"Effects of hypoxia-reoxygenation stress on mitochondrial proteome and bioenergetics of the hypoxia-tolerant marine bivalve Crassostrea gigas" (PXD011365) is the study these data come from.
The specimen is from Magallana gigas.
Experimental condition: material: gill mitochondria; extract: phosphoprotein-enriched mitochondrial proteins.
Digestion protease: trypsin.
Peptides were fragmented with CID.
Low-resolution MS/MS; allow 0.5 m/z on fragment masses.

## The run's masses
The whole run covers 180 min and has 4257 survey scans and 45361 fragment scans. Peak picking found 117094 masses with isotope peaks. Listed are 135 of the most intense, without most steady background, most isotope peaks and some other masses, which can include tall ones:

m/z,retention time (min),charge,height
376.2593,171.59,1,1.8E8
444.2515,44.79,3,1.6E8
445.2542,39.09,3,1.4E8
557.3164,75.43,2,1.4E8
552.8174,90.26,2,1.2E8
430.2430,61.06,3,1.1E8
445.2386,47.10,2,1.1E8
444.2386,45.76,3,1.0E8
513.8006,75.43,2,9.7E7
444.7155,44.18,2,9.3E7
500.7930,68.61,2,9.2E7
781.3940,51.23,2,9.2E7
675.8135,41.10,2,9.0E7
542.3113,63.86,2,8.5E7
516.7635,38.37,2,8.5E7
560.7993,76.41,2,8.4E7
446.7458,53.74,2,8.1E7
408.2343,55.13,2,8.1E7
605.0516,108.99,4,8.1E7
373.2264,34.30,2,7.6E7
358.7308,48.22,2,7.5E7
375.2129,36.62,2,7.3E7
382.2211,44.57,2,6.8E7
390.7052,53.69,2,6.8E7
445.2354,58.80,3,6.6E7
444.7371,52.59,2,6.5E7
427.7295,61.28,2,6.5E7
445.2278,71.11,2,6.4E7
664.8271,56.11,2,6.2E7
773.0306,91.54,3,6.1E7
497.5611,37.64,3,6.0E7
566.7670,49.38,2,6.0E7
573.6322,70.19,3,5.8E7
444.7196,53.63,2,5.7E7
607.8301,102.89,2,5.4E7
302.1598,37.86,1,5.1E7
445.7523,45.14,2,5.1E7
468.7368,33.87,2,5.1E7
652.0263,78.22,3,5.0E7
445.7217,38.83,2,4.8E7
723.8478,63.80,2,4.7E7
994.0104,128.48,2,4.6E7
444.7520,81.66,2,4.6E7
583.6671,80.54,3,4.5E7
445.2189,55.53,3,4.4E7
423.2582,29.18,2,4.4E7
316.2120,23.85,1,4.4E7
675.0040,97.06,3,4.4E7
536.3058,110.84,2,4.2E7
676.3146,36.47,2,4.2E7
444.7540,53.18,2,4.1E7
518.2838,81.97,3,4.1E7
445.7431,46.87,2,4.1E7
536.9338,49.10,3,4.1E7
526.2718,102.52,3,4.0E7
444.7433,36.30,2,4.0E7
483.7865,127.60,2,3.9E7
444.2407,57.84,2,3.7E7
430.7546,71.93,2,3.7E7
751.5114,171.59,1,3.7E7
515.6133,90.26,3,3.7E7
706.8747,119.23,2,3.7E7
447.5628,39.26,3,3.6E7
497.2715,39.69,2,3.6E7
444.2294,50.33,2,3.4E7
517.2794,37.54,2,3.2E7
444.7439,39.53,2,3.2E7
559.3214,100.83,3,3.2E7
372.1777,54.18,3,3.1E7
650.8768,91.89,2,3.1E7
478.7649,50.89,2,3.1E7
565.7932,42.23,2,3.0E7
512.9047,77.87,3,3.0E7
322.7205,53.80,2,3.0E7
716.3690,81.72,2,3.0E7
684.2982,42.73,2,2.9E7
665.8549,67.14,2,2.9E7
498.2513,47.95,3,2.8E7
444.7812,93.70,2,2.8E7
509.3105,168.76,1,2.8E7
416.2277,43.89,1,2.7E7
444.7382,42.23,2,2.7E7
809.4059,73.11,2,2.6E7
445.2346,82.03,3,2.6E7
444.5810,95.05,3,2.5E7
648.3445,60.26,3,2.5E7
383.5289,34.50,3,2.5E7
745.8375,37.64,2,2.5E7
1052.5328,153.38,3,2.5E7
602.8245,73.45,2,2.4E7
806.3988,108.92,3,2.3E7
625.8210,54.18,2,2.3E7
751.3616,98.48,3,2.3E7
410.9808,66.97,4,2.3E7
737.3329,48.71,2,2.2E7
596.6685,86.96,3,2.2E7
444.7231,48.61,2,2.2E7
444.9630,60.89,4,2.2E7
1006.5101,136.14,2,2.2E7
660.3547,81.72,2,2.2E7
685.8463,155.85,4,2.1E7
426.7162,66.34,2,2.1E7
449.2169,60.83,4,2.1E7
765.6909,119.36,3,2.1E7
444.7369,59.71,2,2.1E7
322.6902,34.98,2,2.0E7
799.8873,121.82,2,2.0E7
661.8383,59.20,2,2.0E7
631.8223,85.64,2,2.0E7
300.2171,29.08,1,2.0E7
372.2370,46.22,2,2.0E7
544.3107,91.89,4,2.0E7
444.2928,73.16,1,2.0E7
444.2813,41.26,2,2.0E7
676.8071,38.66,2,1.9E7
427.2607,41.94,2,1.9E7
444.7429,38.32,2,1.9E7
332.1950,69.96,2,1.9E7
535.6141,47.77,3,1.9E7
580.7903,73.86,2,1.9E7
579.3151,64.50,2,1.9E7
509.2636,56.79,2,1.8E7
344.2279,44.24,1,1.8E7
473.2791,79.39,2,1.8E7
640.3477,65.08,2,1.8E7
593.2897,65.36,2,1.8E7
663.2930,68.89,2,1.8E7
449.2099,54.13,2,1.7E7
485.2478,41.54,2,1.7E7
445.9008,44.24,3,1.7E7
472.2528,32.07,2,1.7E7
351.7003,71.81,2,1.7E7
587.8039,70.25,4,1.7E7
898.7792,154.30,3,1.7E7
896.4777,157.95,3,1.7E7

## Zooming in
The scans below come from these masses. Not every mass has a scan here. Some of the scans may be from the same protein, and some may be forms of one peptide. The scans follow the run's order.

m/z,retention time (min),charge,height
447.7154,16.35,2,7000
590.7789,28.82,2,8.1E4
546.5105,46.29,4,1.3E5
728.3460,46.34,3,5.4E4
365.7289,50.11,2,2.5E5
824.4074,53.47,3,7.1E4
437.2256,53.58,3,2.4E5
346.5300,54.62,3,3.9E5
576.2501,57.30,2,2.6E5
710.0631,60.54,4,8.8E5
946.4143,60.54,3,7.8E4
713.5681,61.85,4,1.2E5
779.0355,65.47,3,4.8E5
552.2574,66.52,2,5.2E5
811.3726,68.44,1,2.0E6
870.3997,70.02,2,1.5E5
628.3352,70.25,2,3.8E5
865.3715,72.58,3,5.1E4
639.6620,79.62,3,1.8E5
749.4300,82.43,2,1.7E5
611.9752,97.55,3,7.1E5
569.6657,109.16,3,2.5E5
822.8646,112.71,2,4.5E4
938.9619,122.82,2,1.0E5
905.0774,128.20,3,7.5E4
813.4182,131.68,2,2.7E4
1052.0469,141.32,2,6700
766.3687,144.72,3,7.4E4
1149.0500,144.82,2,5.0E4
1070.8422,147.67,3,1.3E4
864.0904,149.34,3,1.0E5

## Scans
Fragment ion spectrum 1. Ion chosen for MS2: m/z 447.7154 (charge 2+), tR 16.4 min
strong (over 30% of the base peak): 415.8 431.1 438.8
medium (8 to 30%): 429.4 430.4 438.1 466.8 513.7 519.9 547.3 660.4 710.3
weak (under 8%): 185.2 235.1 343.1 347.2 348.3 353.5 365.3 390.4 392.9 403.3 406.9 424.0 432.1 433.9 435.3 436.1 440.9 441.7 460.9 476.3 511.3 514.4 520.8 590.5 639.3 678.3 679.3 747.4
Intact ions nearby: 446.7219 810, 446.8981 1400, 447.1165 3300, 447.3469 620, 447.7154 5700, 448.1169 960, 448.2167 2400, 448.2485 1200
Proposed sequence: M[Oxidation]SLAEAEK
P(correct): 0.99
Ions assigned: 235.1 -> b2; 347.2 -> y3; 348.3 -> b3; 438.8 -> prec-H2O 2+; 476.3 -> y4; 547.3 -> y5; 660.4 -> y6; 747.4 -> y7

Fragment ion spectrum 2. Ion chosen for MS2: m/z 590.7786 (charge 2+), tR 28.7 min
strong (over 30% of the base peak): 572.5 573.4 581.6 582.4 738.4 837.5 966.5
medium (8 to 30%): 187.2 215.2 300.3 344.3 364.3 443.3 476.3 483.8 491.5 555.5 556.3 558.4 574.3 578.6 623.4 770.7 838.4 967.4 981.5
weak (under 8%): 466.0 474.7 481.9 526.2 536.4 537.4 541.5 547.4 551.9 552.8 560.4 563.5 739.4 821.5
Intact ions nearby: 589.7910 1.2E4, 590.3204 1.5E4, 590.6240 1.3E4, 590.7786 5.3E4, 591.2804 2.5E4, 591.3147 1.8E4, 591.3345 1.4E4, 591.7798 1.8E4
Proposed sequence: TIEVDSNTC[Propionamide]K
P(correct): 0.70
Ions assigned: 187.2 -> a2; 215.2 -> b2; 344.3 -> b3; 443.3 -> b4; 483.8 -> y8 2+; 536.4 -> y4; 558.4 -> b5; 581.6 -> prec-H2O 2+; 623.4 -> y5; 738.4 -> y6; 739.4 -> y6 13C; 837.5 -> y7; 838.4 -> y7 13C; 966.5 -> y8; 967.4 -> y8 13C

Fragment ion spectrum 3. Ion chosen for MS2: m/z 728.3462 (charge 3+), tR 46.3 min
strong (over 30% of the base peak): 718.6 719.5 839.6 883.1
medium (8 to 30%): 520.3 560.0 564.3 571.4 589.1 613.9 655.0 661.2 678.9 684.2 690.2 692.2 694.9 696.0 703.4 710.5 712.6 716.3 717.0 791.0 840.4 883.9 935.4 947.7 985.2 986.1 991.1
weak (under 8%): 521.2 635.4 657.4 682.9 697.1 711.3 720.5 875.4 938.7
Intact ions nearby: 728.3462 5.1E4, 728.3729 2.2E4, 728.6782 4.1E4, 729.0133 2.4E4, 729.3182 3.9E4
Proposed sequence: DSSESPPTIKHEDENITGAR
P(correct): 0.99
Ions assigned: 571.4 -> y10 2+; 635.4 -> y11 2+; 655.0 -> b12 2+; 661.2 -> y18 3+; 682.9 -> y12-H2O 2+; 690.2 -> y19 3+; 692.2 -> y12 2+; 712.6 -> b13 2+; 791.0 -> y14 2+; 839.6 -> y15 2+; 875.4 -> y8; 883.1 -> y16 2+; 938.7 -> y17-H2O 2+; 947.7 -> y17 2+; 991.1 -> y18 2+

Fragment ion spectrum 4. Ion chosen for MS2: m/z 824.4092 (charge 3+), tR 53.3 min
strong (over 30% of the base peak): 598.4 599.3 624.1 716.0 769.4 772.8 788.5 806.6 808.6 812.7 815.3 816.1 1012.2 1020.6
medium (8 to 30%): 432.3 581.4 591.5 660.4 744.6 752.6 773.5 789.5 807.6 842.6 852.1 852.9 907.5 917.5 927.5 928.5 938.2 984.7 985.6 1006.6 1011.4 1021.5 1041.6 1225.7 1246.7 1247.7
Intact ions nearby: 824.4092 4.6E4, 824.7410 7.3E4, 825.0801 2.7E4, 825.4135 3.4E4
Proposed sequence: VLQQQTASAGGPSPMTEPTSAPSTK
P(correct): 0.90
Ions assigned: 432.3 -> y4; 624.1 -> y12 2+; 716.0 -> y14 2+; 744.6 -> y15 2+; 769.4 -> b7 or b16-H2O 2+; 772.8 -> y16 2+; 788.5 -> y8; 789.5 -> y8 13C; 808.6 -> y17 2+; 842.6 -> b17 2+; 852.1 -> y18 2+; 917.5 -> y9; 927.5 -> b9; 928.5 -> b9 13C; 938.2 -> y20 2+; 984.7 -> b10; 1020.6 -> b21 2+; 1041.6 -> b11; 1225.7 -> b13; 1246.7 -> y12; 1247.7 -> y12 13C

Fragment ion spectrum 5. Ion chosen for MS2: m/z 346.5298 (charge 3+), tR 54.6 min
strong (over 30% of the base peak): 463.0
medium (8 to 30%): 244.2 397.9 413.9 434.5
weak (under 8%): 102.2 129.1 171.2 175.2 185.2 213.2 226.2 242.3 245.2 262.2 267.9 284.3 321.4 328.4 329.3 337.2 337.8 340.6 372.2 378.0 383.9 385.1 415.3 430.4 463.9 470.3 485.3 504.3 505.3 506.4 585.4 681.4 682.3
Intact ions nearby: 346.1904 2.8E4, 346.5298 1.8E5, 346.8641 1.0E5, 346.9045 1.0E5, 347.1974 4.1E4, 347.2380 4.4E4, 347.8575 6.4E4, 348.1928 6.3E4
Proposed sequence: LGLIHMEPK
P(correct): 0.90
Ions assigned: 171.2 -> b2; 244.2 -> y2; 267.9 -> b5 2+; 321.4 -> y5 2+; 378.0 -> y6 2+; 397.9 -> b7 2+; 434.5 -> y7 2+; 463.0 -> y8 2+; 504.3 -> y4

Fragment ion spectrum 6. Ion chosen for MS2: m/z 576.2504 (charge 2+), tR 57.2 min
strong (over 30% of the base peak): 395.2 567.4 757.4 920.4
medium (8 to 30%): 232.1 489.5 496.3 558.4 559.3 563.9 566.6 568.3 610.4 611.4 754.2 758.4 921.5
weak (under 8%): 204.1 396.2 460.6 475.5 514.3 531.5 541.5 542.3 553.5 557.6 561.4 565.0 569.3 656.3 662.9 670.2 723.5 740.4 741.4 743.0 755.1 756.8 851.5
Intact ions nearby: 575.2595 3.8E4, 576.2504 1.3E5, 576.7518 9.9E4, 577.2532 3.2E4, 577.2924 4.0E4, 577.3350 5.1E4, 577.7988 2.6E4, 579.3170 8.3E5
Proposed sequence: C[Carbamidomethyl]AYFNTYGR
P(correct): 0.99
Ions assigned: 204.1 -> a2; 232.1 -> b2 or y2; 395.2 -> y3 or b3; 496.3 -> y4; 514.3 -> a4; 542.3 -> b4; 567.4 -> prec-H2O 2+; 610.4 -> y5; 611.4 -> y5 13C; 656.3 -> b5; 757.4 -> y6; 758.4 -> y6 13C; 920.4 -> y7; 921.5 -> y7 13C

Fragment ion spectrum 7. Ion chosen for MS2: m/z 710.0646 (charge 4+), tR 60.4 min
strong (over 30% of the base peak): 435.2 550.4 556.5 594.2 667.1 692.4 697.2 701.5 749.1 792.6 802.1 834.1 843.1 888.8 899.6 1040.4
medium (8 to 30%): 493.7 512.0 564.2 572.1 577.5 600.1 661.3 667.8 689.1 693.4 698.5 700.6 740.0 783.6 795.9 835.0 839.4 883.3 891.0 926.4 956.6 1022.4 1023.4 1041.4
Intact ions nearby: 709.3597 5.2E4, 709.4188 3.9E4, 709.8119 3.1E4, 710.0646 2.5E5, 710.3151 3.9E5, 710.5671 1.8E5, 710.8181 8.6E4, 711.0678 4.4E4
Proposed sequence: SRDDNQIHGDTVSASTLNSDC[Carbamidomethyl]EPYR
P(correct): 0.90
Ions assigned: 435.2 -> y3; 564.2 -> y4; 577.5 -> y9 2+; 600.1 -> b17 3+; 667.1 -> b19 3+; 740.0 -> b14-H2O 2+; 749.1 -> b14 2+; 783.6 -> b15-H2O 2+; 792.6 -> b15 2+; 802.1 -> b22 3+; 834.1 -> b23 3+ or b16-H2O 2+; 839.4 -> y6; 843.1 -> b16 2+; 899.6 -> b17 2+; 926.4 -> y7; 956.6 -> b18 2+; 1022.4 -> y8-H2O; 1023.4 -> b9; 1040.4 -> y8; 1041.4 -> y8 13C

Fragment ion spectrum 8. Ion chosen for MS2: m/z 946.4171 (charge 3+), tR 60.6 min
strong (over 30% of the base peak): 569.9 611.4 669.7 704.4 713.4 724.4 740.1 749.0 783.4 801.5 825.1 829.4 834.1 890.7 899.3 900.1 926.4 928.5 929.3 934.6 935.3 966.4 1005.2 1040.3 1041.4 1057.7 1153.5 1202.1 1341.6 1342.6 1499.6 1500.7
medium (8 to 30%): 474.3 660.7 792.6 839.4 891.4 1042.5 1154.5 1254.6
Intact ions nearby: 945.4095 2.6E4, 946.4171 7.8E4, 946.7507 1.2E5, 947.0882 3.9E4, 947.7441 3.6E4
The same neutral mass as scan 7, in a different charge state and at about the same time. Shared peaks include scan 7's b14 2+, b15 2+, b17 2+, y6, y7 and y8.
Proposed sequence: SRDDNQIHGDTVSASTLNSDC[Carbamidomethyl]EPYR
P(correct): 0.99
Ions assigned: 474.3 -> b4; 569.9 -> b10 2+; 660.7 -> b12-H2O 2+; 669.7 -> b12 2+; 713.4 -> b13 2+; 724.4 -> y5; 749.0 -> b14 2+; 792.6 -> b15 2+; 829.4 -> b7; 834.1 -> b23 3+ or b16-H2O 2+; 839.4 -> y6; 899.3 -> b17 2+; 926.4 -> y7; 966.4 -> b8; 1005.2 -> y18 2+; 1040.3 -> y8; 1041.4 -> y8 13C; 1057.7 -> b20 2+; 1153.5 -> y9; 1154.5 -> y9 13C; 1202.1 -> b22 2+; 1254.6 -> y10; 1341.6 -> y11; 1499.6 -> y13; 1500.7 -> y13 13C

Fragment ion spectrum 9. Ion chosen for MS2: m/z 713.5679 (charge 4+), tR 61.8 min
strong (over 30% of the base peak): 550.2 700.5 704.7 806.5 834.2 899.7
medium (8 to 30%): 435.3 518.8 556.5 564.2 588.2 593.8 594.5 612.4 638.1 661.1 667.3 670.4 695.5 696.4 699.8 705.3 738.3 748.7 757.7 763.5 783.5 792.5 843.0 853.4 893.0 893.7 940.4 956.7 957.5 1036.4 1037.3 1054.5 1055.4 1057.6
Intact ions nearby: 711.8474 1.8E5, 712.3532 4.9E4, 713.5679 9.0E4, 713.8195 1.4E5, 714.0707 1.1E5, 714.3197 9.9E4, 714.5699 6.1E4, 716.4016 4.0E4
Against scan 8, this peptide measures about 14.01 Da heavier. The peaks in common include scan 8's b15 2+, b17 2+ and b20 2+. Moved by the same mass: that scan's y5 to 738.3, y6 to 853.4, y7 to 940.4, y8 to 1054.5.
Proposed sequence: SRDDNQIHGDTVSASTLNSDC[Propionamide]EPYR
P(correct): 0.90
Ions assigned: 435.3 -> y3; 564.2 -> y4; 588.2 -> b5; 738.3 -> y5; 783.5 -> b15-H2O 2+; 792.5 -> b15 2+; 806.5 -> b22 3+; 834.2 -> b16-H2O 2+; 843.0 -> b16 2+; 853.4 -> y6; 899.7 -> b17 2+; 940.4 -> y7; 956.7 -> b18 2+; 1036.4 -> y8-H2O; 1054.5 -> y8; 1055.4 -> y8 13C; 1057.6 -> b20 2+

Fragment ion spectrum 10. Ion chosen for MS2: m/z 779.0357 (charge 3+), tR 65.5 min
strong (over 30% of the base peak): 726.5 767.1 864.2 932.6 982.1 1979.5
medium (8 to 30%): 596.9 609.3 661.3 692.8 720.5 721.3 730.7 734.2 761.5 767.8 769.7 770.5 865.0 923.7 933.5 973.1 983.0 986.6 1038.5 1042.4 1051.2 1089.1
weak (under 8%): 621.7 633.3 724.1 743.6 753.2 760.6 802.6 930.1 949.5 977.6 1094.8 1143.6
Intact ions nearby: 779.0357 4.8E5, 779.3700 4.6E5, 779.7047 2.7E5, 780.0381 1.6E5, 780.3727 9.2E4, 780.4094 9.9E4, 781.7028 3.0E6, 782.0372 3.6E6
Proposed sequence: GTTLVHFEEEDQSKKEIESE
P(correct): 0.99
Ions assigned: 596.9 -> y10 2+; 609.3 -> b6; 661.3 -> y11 2+; 692.8 -> y17 3+; 720.5 -> y18-H2O 3+; 734.2 -> y6; 864.2 -> y14 2+; 923.7 -> y15-H2O 2+; 930.1 -> b16 2+; 932.6 -> y15 2+; 949.5 -> y8; 973.1 -> y16-H2O 2+; 977.6 -> b17-H2O 2+; 982.1 -> y16 2+; 986.6 -> b17 2+ or a9; 1038.5 -> y17 2+; 1042.4 -> b18-H2O 2+ or b18-NH3 2+; 1051.2 -> b18 2+; 1089.1 -> y18 2+; 1094.8 -> b19 2+; 1143.6 -> b10

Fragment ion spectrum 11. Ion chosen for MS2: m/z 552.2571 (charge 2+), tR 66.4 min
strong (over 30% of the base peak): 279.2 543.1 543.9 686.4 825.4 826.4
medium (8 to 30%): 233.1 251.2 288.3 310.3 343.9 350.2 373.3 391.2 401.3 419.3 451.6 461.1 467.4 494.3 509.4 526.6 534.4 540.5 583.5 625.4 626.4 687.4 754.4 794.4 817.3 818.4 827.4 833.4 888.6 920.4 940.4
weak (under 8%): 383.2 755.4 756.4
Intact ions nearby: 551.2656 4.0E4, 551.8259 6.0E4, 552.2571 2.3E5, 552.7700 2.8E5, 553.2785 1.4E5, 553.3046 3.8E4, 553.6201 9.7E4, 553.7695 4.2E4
Proposed sequence: YDAEMAIYK
P(correct): 0.99
Ions assigned: 251.2 -> a2; 279.2 -> b2; 310.3 -> y2; 350.2 -> b3; 494.3 -> y4; 543.1 -> prec-H2O 2+; 625.4 -> y5; 626.4 -> y5 13C; 754.4 -> y6; 755.4 -> y6 13C; 794.4 -> b7; 825.4 -> y7; 826.4 -> y7 13C; 940.4 -> y8

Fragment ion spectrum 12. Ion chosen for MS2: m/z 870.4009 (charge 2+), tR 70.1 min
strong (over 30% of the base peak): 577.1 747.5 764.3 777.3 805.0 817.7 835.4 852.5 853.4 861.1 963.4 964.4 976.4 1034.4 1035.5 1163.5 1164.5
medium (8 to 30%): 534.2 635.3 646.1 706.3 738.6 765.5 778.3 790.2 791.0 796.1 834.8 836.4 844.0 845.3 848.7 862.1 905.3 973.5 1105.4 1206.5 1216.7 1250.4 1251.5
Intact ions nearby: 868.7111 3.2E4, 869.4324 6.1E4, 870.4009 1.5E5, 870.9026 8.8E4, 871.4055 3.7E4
Proposed sequence: KYELTEAQAESNEDL
P(correct): 0.99
Ions assigned: 534.2 -> b4; 577.1 -> y5; 635.3 -> b5; 706.3 -> y6; 747.5 -> b13 2+; 764.3 -> b6; 765.5 -> b6 13C; 777.3 -> y7; 778.3 -> y7 13C; 805.0 -> b14 2+; 835.4 -> b7; 836.4 -> b7 13C; 861.1 -> prec-H2O 2+; 905.3 -> y8; 963.4 -> b8; 964.4 -> b8 13C; 976.4 -> y9; 1034.4 -> b9; 1035.5 -> b9 13C; 1105.4 -> y10; 1163.5 -> b10; 1164.5 -> b10 13C; 1206.5 -> y11; 1250.4 -> b11; 1251.5 -> b11 13C

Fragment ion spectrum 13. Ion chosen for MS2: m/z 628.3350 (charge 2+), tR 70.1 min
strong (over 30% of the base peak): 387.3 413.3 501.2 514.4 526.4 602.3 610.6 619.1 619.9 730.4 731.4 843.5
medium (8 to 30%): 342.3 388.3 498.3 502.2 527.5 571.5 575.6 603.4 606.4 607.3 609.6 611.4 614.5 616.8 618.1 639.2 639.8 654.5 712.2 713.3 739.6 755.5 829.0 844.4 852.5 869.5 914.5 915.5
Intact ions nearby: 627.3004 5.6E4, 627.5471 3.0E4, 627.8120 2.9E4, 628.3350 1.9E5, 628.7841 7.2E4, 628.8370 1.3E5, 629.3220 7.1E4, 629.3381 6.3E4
Proposed sequence: LDIAIQTNPDR
P(correct): 0.99
Ions assigned: 342.3 -> b3; 387.3 -> y3; 388.3 -> y3 13C; 413.3 -> b4; 498.3 -> a5; 501.2 -> y4; 502.2 -> y4 13C; 514.4 -> y9 2+; 526.4 -> b5; 527.5 -> b5 13C; 602.3 -> y5; 603.4 -> y5 13C; 619.1 -> prec-H2O 2+; 654.5 -> b6; 730.4 -> y6; 731.4 -> y6 13C; 755.5 -> b7; 843.5 -> y7; 844.4 -> y7 13C; 852.5 -> b8-NH3; 869.5 -> b8; 914.5 -> y8; 915.5 -> y8 13C

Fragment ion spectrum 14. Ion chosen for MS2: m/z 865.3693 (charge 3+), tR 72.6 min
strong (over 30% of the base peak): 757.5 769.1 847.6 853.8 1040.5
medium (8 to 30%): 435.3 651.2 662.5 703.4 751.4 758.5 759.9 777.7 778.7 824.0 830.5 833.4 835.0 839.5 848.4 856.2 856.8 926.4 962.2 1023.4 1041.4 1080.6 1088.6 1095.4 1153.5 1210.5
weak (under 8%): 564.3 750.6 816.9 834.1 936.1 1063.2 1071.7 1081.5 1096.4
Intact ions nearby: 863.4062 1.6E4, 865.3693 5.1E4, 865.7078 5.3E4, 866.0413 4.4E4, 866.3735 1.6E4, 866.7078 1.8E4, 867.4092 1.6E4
Against scan 7, this peptide measures about 243.14 Da lighter. Shared peaks include scan 7's y3, y4, y6, y7 and y8. Moved by the same mass, divided by the ion's charge: scan 7's b17 2+ to 777.7 (b15 2+ here), b18 2+ to 835.0 (b16 2+ here).
Proposed sequence: DDNQIHGDTVSASTLNSDC[Carbamidomethyl]EPYR
P(correct): 0.90
Ions assigned: 435.3 -> y3; 564.3 -> y4; 750.6 -> y13 2+; 769.1 -> b15-H2O 2+; 777.7 -> b15 2+; 835.0 -> b16 2+; 839.5 -> y6; 926.4 -> y7; 936.1 -> b18 2+; 1023.4 -> y8-NH3; 1040.5 -> y8; 1041.4 -> y8 13C; 1071.7 -> b20-H2O 2+; 1080.6 -> b20 2+; 1095.4 -> b10; 1096.4 -> b10 13C; 1153.5 -> y9; 1210.5 -> b22 2+

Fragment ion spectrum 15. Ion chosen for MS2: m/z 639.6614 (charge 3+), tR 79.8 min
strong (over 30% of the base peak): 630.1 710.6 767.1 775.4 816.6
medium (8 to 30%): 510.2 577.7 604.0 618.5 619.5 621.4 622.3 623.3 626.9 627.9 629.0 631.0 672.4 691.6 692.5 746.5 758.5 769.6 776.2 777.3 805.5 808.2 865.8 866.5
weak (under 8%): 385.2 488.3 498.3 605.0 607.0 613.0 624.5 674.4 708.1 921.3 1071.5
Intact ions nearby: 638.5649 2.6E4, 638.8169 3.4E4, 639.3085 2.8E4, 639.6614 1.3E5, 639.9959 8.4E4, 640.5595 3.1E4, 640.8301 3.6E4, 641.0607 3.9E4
Proposed sequence: ADVVLNNSTVHVFSTEGK
P(correct): 0.90
Ions assigned: 385.2 -> b4; 498.3 -> b5; 577.7 -> y16 3+; 710.6 -> y13 2+; 767.1 -> y14 2+; 816.6 -> y15 2+; 865.8 -> y16 2+

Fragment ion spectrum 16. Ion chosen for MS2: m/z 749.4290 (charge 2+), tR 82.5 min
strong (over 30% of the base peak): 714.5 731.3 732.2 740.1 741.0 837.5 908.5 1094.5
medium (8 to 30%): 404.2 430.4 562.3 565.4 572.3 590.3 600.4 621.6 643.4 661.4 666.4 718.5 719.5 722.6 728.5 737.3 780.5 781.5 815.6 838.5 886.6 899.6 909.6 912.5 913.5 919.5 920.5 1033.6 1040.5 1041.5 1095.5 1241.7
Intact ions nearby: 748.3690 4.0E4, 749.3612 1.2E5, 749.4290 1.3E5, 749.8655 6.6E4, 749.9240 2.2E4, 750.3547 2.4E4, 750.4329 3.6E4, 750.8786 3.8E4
Proposed sequence: unidentified

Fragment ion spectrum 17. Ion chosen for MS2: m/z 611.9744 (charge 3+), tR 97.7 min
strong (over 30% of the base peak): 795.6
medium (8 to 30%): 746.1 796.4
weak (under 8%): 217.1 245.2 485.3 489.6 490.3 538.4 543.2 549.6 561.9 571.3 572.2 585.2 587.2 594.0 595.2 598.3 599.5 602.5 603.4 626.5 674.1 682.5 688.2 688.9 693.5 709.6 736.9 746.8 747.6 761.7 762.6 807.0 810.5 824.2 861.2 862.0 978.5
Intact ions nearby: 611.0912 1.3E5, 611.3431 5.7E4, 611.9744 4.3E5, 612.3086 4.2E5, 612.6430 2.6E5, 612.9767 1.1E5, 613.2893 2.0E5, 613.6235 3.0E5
Proposed sequence: LMVDYAYPVTSFDGKK
P(correct): 0.90
Ions assigned: 217.1 -> a2; 245.2 -> b2; 489.6 -> y9 2+; 571.3 -> y10 2+; 688.2 -> y12 2+; 746.1 -> y13 2+; 795.6 -> y14 2+; 861.2 -> y15 2+; 978.5 -> y9

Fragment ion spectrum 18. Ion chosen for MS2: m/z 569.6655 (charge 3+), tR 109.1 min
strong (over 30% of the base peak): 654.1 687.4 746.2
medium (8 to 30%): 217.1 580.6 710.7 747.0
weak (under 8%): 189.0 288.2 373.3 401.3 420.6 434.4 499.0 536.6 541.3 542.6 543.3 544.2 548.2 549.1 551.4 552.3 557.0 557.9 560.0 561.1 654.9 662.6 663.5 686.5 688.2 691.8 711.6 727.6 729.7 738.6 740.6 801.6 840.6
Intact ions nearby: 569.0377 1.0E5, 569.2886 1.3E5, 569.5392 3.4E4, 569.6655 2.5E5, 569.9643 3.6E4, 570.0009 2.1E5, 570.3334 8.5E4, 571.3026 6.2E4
Proposed sequence: SEALFYRPVLLTGIK
P(correct): 0.90
Ions assigned: 189.0 -> a2; 217.1 -> b2; 288.2 -> b3; 373.3 -> a4; 434.4 -> b7 2+; 499.0 -> y9 2+; 548.2 -> b5; 549.1 -> b5 13C; 580.6 -> y10 2+; 654.1 -> y11 2+; 710.7 -> y12 2+; 746.2 -> y13 2+; 840.6 -> y8

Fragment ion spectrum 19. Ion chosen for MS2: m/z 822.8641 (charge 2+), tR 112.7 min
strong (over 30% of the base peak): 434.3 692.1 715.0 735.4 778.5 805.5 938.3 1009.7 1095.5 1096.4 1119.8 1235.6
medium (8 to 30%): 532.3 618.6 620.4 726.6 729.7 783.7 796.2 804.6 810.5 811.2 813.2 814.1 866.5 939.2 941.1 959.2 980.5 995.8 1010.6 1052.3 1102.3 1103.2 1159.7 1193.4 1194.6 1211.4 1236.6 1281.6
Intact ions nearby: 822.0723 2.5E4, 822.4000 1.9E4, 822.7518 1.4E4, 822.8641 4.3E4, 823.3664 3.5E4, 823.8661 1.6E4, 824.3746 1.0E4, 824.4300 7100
Proposed sequence: SEFSVDNMDSVWTK
P(correct): 0.99
Ions assigned: 434.3 -> y3; 532.3 -> b5-H2O; 620.4 -> y5; 715.0 -> y12 2+; 735.4 -> y6; 814.1 -> prec-H2O 2+; 866.5 -> y7; 980.5 -> y8; 1095.5 -> y9; 1096.4 -> y9 13C; 1193.4 -> b11-H2O; 1194.6 -> y10; 1211.4 -> b11; 1281.6 -> y11

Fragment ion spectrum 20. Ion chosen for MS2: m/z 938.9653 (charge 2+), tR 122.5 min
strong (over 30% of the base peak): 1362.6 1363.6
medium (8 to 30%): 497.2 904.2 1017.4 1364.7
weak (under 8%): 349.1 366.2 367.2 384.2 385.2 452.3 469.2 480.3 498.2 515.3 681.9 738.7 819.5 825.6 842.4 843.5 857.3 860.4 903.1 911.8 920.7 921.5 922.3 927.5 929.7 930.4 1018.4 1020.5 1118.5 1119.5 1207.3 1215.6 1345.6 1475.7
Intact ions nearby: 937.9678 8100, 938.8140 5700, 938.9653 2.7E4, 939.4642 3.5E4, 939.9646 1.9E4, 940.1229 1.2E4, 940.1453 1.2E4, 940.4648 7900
Proposed sequence: SNLSIPFTPEDIADETK
P(correct): 0.90
Ions assigned: 384.2 -> b4-H2O; 497.2 -> b5-H2O; 515.3 -> b5; 681.9 -> y12 2+; 842.4 -> b8-H2O; 860.4 -> b8; 1017.4 -> y9; 1018.4 -> y9 13C; 1118.5 -> y10; 1345.6 -> y12-NH3; 1362.6 -> y12; 1363.6 -> y12 13C; 1475.7 -> y13

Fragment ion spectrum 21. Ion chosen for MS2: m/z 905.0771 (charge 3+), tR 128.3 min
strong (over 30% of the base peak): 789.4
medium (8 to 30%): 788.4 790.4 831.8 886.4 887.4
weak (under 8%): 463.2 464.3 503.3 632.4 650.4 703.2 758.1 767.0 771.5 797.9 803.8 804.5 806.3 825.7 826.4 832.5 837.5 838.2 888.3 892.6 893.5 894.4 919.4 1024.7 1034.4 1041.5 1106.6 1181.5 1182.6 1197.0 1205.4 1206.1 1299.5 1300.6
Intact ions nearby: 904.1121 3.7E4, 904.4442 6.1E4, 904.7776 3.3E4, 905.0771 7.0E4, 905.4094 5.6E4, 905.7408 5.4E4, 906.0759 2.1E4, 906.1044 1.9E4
Proposed sequence: SDNKEGDTQELTDVFDDTAESLQR
P(correct): 0.90
Ions assigned: 503.3 -> y4; 632.4 -> y5; 767.0 -> b14 2+; 804.5 -> y7; 919.4 -> y8; 1034.4 -> y9; 1041.5 -> b19 2+; 1181.5 -> y10; 1182.6 -> y10 13C; 1206.1 -> b22 2+

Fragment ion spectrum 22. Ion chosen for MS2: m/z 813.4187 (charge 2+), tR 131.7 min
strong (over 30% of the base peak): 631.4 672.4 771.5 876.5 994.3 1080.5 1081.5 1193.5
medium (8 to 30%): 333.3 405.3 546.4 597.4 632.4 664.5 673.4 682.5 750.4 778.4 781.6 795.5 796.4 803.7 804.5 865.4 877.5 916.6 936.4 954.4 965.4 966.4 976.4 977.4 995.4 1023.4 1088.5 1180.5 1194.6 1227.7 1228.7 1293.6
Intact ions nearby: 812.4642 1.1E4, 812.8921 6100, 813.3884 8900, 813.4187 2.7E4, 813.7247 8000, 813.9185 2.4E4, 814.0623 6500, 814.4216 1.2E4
Proposed sequence: FDGILGM[Oxidation]GFPEISVK
P(correct): 0.99
Ions assigned: 333.3 -> y3; 546.4 -> b5; 597.4 -> y11 2+; 672.4 -> y6; 673.4 -> y6 13C; 682.5 -> y13 2+; 750.4 -> b7; 804.5 -> prec-H2O 2+; 876.5 -> y8; 877.5 -> y8 13C; 936.4 -> b9-H2O; 954.4 -> b9; 1023.4 -> y9; 1080.5 -> y10; 1081.5 -> y10 13C; 1180.5 -> b11; 1193.5 -> y11; 1194.6 -> y11 13C; 1293.6 -> b12

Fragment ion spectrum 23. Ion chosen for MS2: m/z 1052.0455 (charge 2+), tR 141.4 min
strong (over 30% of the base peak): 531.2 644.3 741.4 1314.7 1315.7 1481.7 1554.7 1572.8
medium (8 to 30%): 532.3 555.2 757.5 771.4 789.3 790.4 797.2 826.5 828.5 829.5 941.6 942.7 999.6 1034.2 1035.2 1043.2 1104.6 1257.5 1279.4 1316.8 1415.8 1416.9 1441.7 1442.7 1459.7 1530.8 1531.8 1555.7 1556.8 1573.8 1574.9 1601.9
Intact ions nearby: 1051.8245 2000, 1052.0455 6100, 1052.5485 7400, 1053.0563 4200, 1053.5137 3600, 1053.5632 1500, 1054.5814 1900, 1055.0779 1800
Proposed sequence: TVDEGADTPIYLALLPEGTK
P(correct): 0.99
Ions assigned: 531.2 -> y5; 532.3 -> y5 13C; 555.2 -> b6-H2O; 644.3 -> y6; 757.5 -> y7; 771.4 -> b8-H2O; 789.3 -> b8; 790.4 -> b8 13C; 828.5 -> y8; 829.5 -> y8 13C; 941.6 -> y9; 942.7 -> y9 13C; 999.6 -> b10; 1043.2 -> prec-H2O 2+; 1104.6 -> y10; 1314.7 -> y12; 1315.7 -> y12 13C; 1415.8 -> y13; 1416.9 -> y13 13C; 1441.7 -> b14-H2O; 1442.7 -> b14-H2O 13C; 1459.7 -> b14; 1530.8 -> y14; 1531.8 -> y14 13C; 1554.7 -> b15-H2O; 1555.7 -> b15-H2O 13C; 1572.8 -> b15; 1573.8 -> b15 13C; 1601.9 -> y15

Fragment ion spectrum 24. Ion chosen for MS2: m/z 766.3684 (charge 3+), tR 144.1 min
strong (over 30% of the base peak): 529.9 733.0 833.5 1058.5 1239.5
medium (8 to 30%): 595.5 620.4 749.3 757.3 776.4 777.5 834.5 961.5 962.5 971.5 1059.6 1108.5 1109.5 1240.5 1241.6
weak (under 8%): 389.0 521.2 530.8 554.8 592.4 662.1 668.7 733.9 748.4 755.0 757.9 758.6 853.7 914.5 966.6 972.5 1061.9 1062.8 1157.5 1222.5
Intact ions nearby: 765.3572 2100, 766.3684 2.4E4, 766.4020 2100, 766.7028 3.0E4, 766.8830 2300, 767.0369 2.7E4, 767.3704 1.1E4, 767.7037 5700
Proposed sequence: IYAEDPSNAFMPGAGPLDYLR
P(correct): 0.90
Ions assigned: 529.9 -> y10 2+; 554.8 -> b10 2+; 595.5 -> y11 2+; 620.4 -> b11 2+; 733.0 -> b14 2+; 748.4 -> a7; 776.4 -> y6; 777.5 -> y6 13C; 833.5 -> y7; 834.5 -> y7 13C; 853.7 -> y16 2+; 961.5 -> b9 or y9; 966.6 -> y18-H2O 2+; 1058.5 -> y10; 1059.6 -> y10 13C; 1061.9 -> b20 2+; 1108.5 -> b10; 1109.5 -> b10 13C; 1222.5 -> b11-NH3; 1239.5 -> b11; 1240.5 -> b11 13C

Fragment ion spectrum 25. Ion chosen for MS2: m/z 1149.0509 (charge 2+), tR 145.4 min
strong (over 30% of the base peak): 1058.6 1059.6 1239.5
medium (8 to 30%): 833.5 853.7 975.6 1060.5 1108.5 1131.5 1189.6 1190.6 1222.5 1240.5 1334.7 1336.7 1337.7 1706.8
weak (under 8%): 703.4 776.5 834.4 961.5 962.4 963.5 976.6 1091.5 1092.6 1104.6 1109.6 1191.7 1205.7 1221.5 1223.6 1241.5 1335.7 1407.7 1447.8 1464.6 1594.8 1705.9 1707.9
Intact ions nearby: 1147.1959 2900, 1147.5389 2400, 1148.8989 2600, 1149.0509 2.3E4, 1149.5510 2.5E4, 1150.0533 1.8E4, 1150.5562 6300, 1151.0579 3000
The same neutral mass as scan 24, at another charge. Shared peaks include that scan's b10, b11, y7, y10 and y16 2+.
Proposed sequence: IYAEDPSNAFMPGAGPLDYLR
P(correct): 0.99
Ions assigned: 833.5 -> y7; 834.4 -> y7 13C; 853.7 -> y16 2+; 975.6 -> y18 2+; 1058.6 -> y10; 1059.6 -> y10 13C; 1091.5 -> b10-NH3; 1108.5 -> b10; 1109.6 -> b10 13C; 1189.6 -> y11; 1190.6 -> y11 13C; 1221.5 -> b11-H2O; 1222.5 -> b11-NH3; 1223.6 -> b11-NH3 13C; 1239.5 -> b11; 1240.5 -> b11 13C; 1336.7 -> y12; 1337.7 -> y12 13C; 1407.7 -> y13; 1447.8 -> b14-NH3; 1464.6 -> b14; 1705.9 -> y16; 1706.8 -> y16 13C

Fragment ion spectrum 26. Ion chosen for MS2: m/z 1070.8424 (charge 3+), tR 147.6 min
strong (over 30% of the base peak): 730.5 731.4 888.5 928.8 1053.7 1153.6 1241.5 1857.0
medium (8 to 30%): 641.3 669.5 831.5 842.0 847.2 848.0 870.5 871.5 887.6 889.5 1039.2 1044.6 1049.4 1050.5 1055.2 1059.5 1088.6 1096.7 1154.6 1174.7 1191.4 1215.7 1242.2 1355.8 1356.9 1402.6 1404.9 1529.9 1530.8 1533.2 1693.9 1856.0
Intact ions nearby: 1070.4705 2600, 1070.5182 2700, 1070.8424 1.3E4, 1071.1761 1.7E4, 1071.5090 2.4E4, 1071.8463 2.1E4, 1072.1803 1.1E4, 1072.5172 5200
Proposed sequence: GPEPEPLSNYMDAQYYGPISIGTPPQNFK
P(correct): 0.90
Ions assigned: 730.5 -> y6; 731.4 -> y6 13C; 831.5 -> y7; 847.2 -> b15 2+; 870.5 -> y8-H2O; 888.5 -> y8; 889.5 -> y8 13C; 928.8 -> b16 2+; 1055.2 -> y19-H2O 2+; 1088.6 -> y10; 1096.7 -> b20-H2O 2+; 1215.7 -> b11; 1241.5 -> b23 2+; 1355.8 -> y13; 1356.9 -> y13 13C; 1402.6 -> b26 2+; 1533.2 -> b28 2+

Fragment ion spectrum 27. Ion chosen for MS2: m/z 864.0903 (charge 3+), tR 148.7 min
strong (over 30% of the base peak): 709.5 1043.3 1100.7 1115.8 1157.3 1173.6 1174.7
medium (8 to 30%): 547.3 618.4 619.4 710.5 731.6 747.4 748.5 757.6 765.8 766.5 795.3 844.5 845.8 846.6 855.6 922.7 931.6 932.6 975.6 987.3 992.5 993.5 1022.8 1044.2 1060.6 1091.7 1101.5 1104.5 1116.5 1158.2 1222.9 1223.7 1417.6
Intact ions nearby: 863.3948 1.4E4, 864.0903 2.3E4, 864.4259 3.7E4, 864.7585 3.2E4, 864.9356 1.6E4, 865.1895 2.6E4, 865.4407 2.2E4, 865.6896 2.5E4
Proposed sequence: NYIDPSKIELPSEEDIEAWDVK
P(correct): 0.99
Ions assigned: 547.3 -> y4; 618.4 -> y5; 619.4 -> y5 13C; 709.5 -> y12 2+; 747.4 -> y6; 748.5 -> y6 13C; 922.7 -> b16 2+; 931.6 -> b8; 975.6 -> y8; 987.3 -> b17 2+; 1022.8 -> b18 2+; 1043.3 -> y18 2+; 1060.6 -> b9; 1091.7 -> y19-H2O 2+; 1100.7 -> y19 2+; 1104.5 -> y9; 1115.8 -> b19 2+; 1157.3 -> y20 2+; 1222.9 -> b21 2+; 1417.6 -> y12

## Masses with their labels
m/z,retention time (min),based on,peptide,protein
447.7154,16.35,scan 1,M[Oxidation]SLAEAEK,Proteasome subunit beta type-4 (K1QBG8)
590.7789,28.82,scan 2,TIEVDSNTC[Propionamide]K (uncertain),"Uncharacterized protein (A0A8W8KEI9), if the peptide is right"
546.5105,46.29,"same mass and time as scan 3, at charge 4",DSSESPPTIKHEDENITGAR,Uncharacterized protein (A0A8W8KEI9)
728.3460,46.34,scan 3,DSSESPPTIKHEDENITGAR,Uncharacterized protein (A0A8W8KEI9)
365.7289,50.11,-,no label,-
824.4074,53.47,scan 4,VLQQQTASAGGPSPMTEPTSAPSTK,a variant or close relative of E3 ubiquitin-protein ligase HECTD1 (A0A8W8JDX3)
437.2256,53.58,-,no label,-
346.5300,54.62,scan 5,LGLIHMEPK,NADP-dependent oxidoreductase domain-containing protein (A0A8W8LTP2)
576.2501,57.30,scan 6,C[Carbamidomethyl]AYFNTYGR,Uncharacterized protein (A0A8W8KEI9)
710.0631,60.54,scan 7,SRDDNQIHGDTVSASTLNSDC[Carbamidomethyl]EPYR,Cell cycle control protein 50A (A0A8W8MQC0)
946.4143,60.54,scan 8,SRDDNQIHGDTVSASTLNSDC[Carbamidomethyl]EPYR,Cell cycle control protein 50A (A0A8W8MQC0)
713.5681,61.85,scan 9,SRDDNQIHGDTVSASTLNSDC[Propionamide]EPYR,Cell cycle control protein 50A (A0A8W8MQC0)
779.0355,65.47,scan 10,GTTLVHFEEEDQSKKEIESE,"Methylcrotonoyl-CoA carboxylase subunit alpha, mitochondrial (K1RSA6)"
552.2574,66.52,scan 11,YDAEMAIYK,HMGB1 (K1S3G2)
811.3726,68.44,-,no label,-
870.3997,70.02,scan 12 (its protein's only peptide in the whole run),KYELTEAQAESNEDL,Peptidyl-prolyl cis-trans isomerase (A0A8W8IB78) (rests on one peptide)
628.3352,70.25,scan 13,LDIAIQTNPDR,"Methylcrotonoyl-CoA carboxylase subunit alpha, mitochondrial (K1RSA6)"
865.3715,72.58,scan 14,DDNQIHGDTVSASTLNSDC[Carbamidomethyl]EPYR,Cell cycle control protein 50A (A0A8W8MQC0)
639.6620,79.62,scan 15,ADVVLNNSTVHVFSTEGK,"Methylcrotonoyl-CoA carboxylase subunit alpha, mitochondrial (K1RSA6)"
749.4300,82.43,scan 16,no label,-
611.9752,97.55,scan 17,LMVDYAYPVTSFDGKK,Cell cycle control protein 50A (A0A8W8MQC0)
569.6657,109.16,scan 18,SEALFYRPVLLTGIK,a variant or close relative of Tripartite motif-containing protein 2 (K1RKZ0)
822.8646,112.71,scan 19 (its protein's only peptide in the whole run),SEFSVDNMDSVWTK,Zinc transporter SLC39A7 (A0A8W8KNA9) (rests on one peptide)
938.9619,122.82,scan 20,SNLSIPFTPEDIADETK,"NADH dehydrogenase [ubiquinone] 1 beta subcomplex subunit 11, mitochondrial (A0A8W8LZ40)"
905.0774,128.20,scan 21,SDNKEGDTQELTDVFDDTAESLQR,Uncharacterized protein (A0A8W8KEI9)
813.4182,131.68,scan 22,FDGILGM[Oxidation]GFPEISVK,Lysosomal aspartic protease (K1P5Z3)
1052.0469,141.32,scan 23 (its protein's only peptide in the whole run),TVDEGADTPIYLALLPEGTK,carbonyl reductase (NADPH) (K1RCR8) (rests on one peptide)
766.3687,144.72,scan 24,IYAEDPSNAFMPGAGPLDYLR,"Methylcrotonoyl-CoA carboxylase subunit alpha, mitochondrial (K1RSA6)"
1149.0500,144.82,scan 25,IYAEDPSNAFMPGAGPLDYLR,"Methylcrotonoyl-CoA carboxylase subunit alpha, mitochondrial (K1RSA6)"
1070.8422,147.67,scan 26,GPEPEPLSNYMDAQYYGPISIGTPPQNFK,Lysosomal aspartic protease (K1P5Z3)
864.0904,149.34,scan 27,NYIDPSKIELPSEEDIEAWDVK,"NADH dehydrogenase [ubiquinone] 1 beta subcomplex subunit 11, mitochondrial (A0A8W8LZ40)"

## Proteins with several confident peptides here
- Scans 3, 6 and 21: 3 peptides of Uncharacterized protein (A0A8W8KEI9, Magallana gigas). These scans cover residues 89-97, 242-261 and 393-416 of its 793 residues. Scan 2 may belong here too.
- Scans 7, 8, 9, 14 and 17: 3 peptides of Cell cycle control protein 50A (A0A8W8MQC0, Magallana gigas). These scans cover residues 137-161 and 288-303 of its 361 residues.
- Scans 10, 13, 15, 24 and 25: 4 peptides of Methylcrotonoyl-CoA carboxylase subunit alpha, mitochondrial (CGI_10023847, K1RSA6, Magallana gigas). These scans cover residues 1127-1147, 1302-1312, 1349-1366 and 1448-1467 of its 1467 residues.
- Scans 20 and 27: 2 peptides of NADH dehydrogenase [ubiquinone] 1 beta subcomplex subunit 11, mitochondrial (A0A8W8LZ40, Magallana gigas). These scans cover residues 38-54 and 148-169 of its 172 residues.
- Scans 22 and 26: 2 peptides of Lysosomal aspartic protease (CGI_10009991, K1P5Z3, Magallana gigas). These scans cover residues 56-84 and 175-189 of its 439 residues.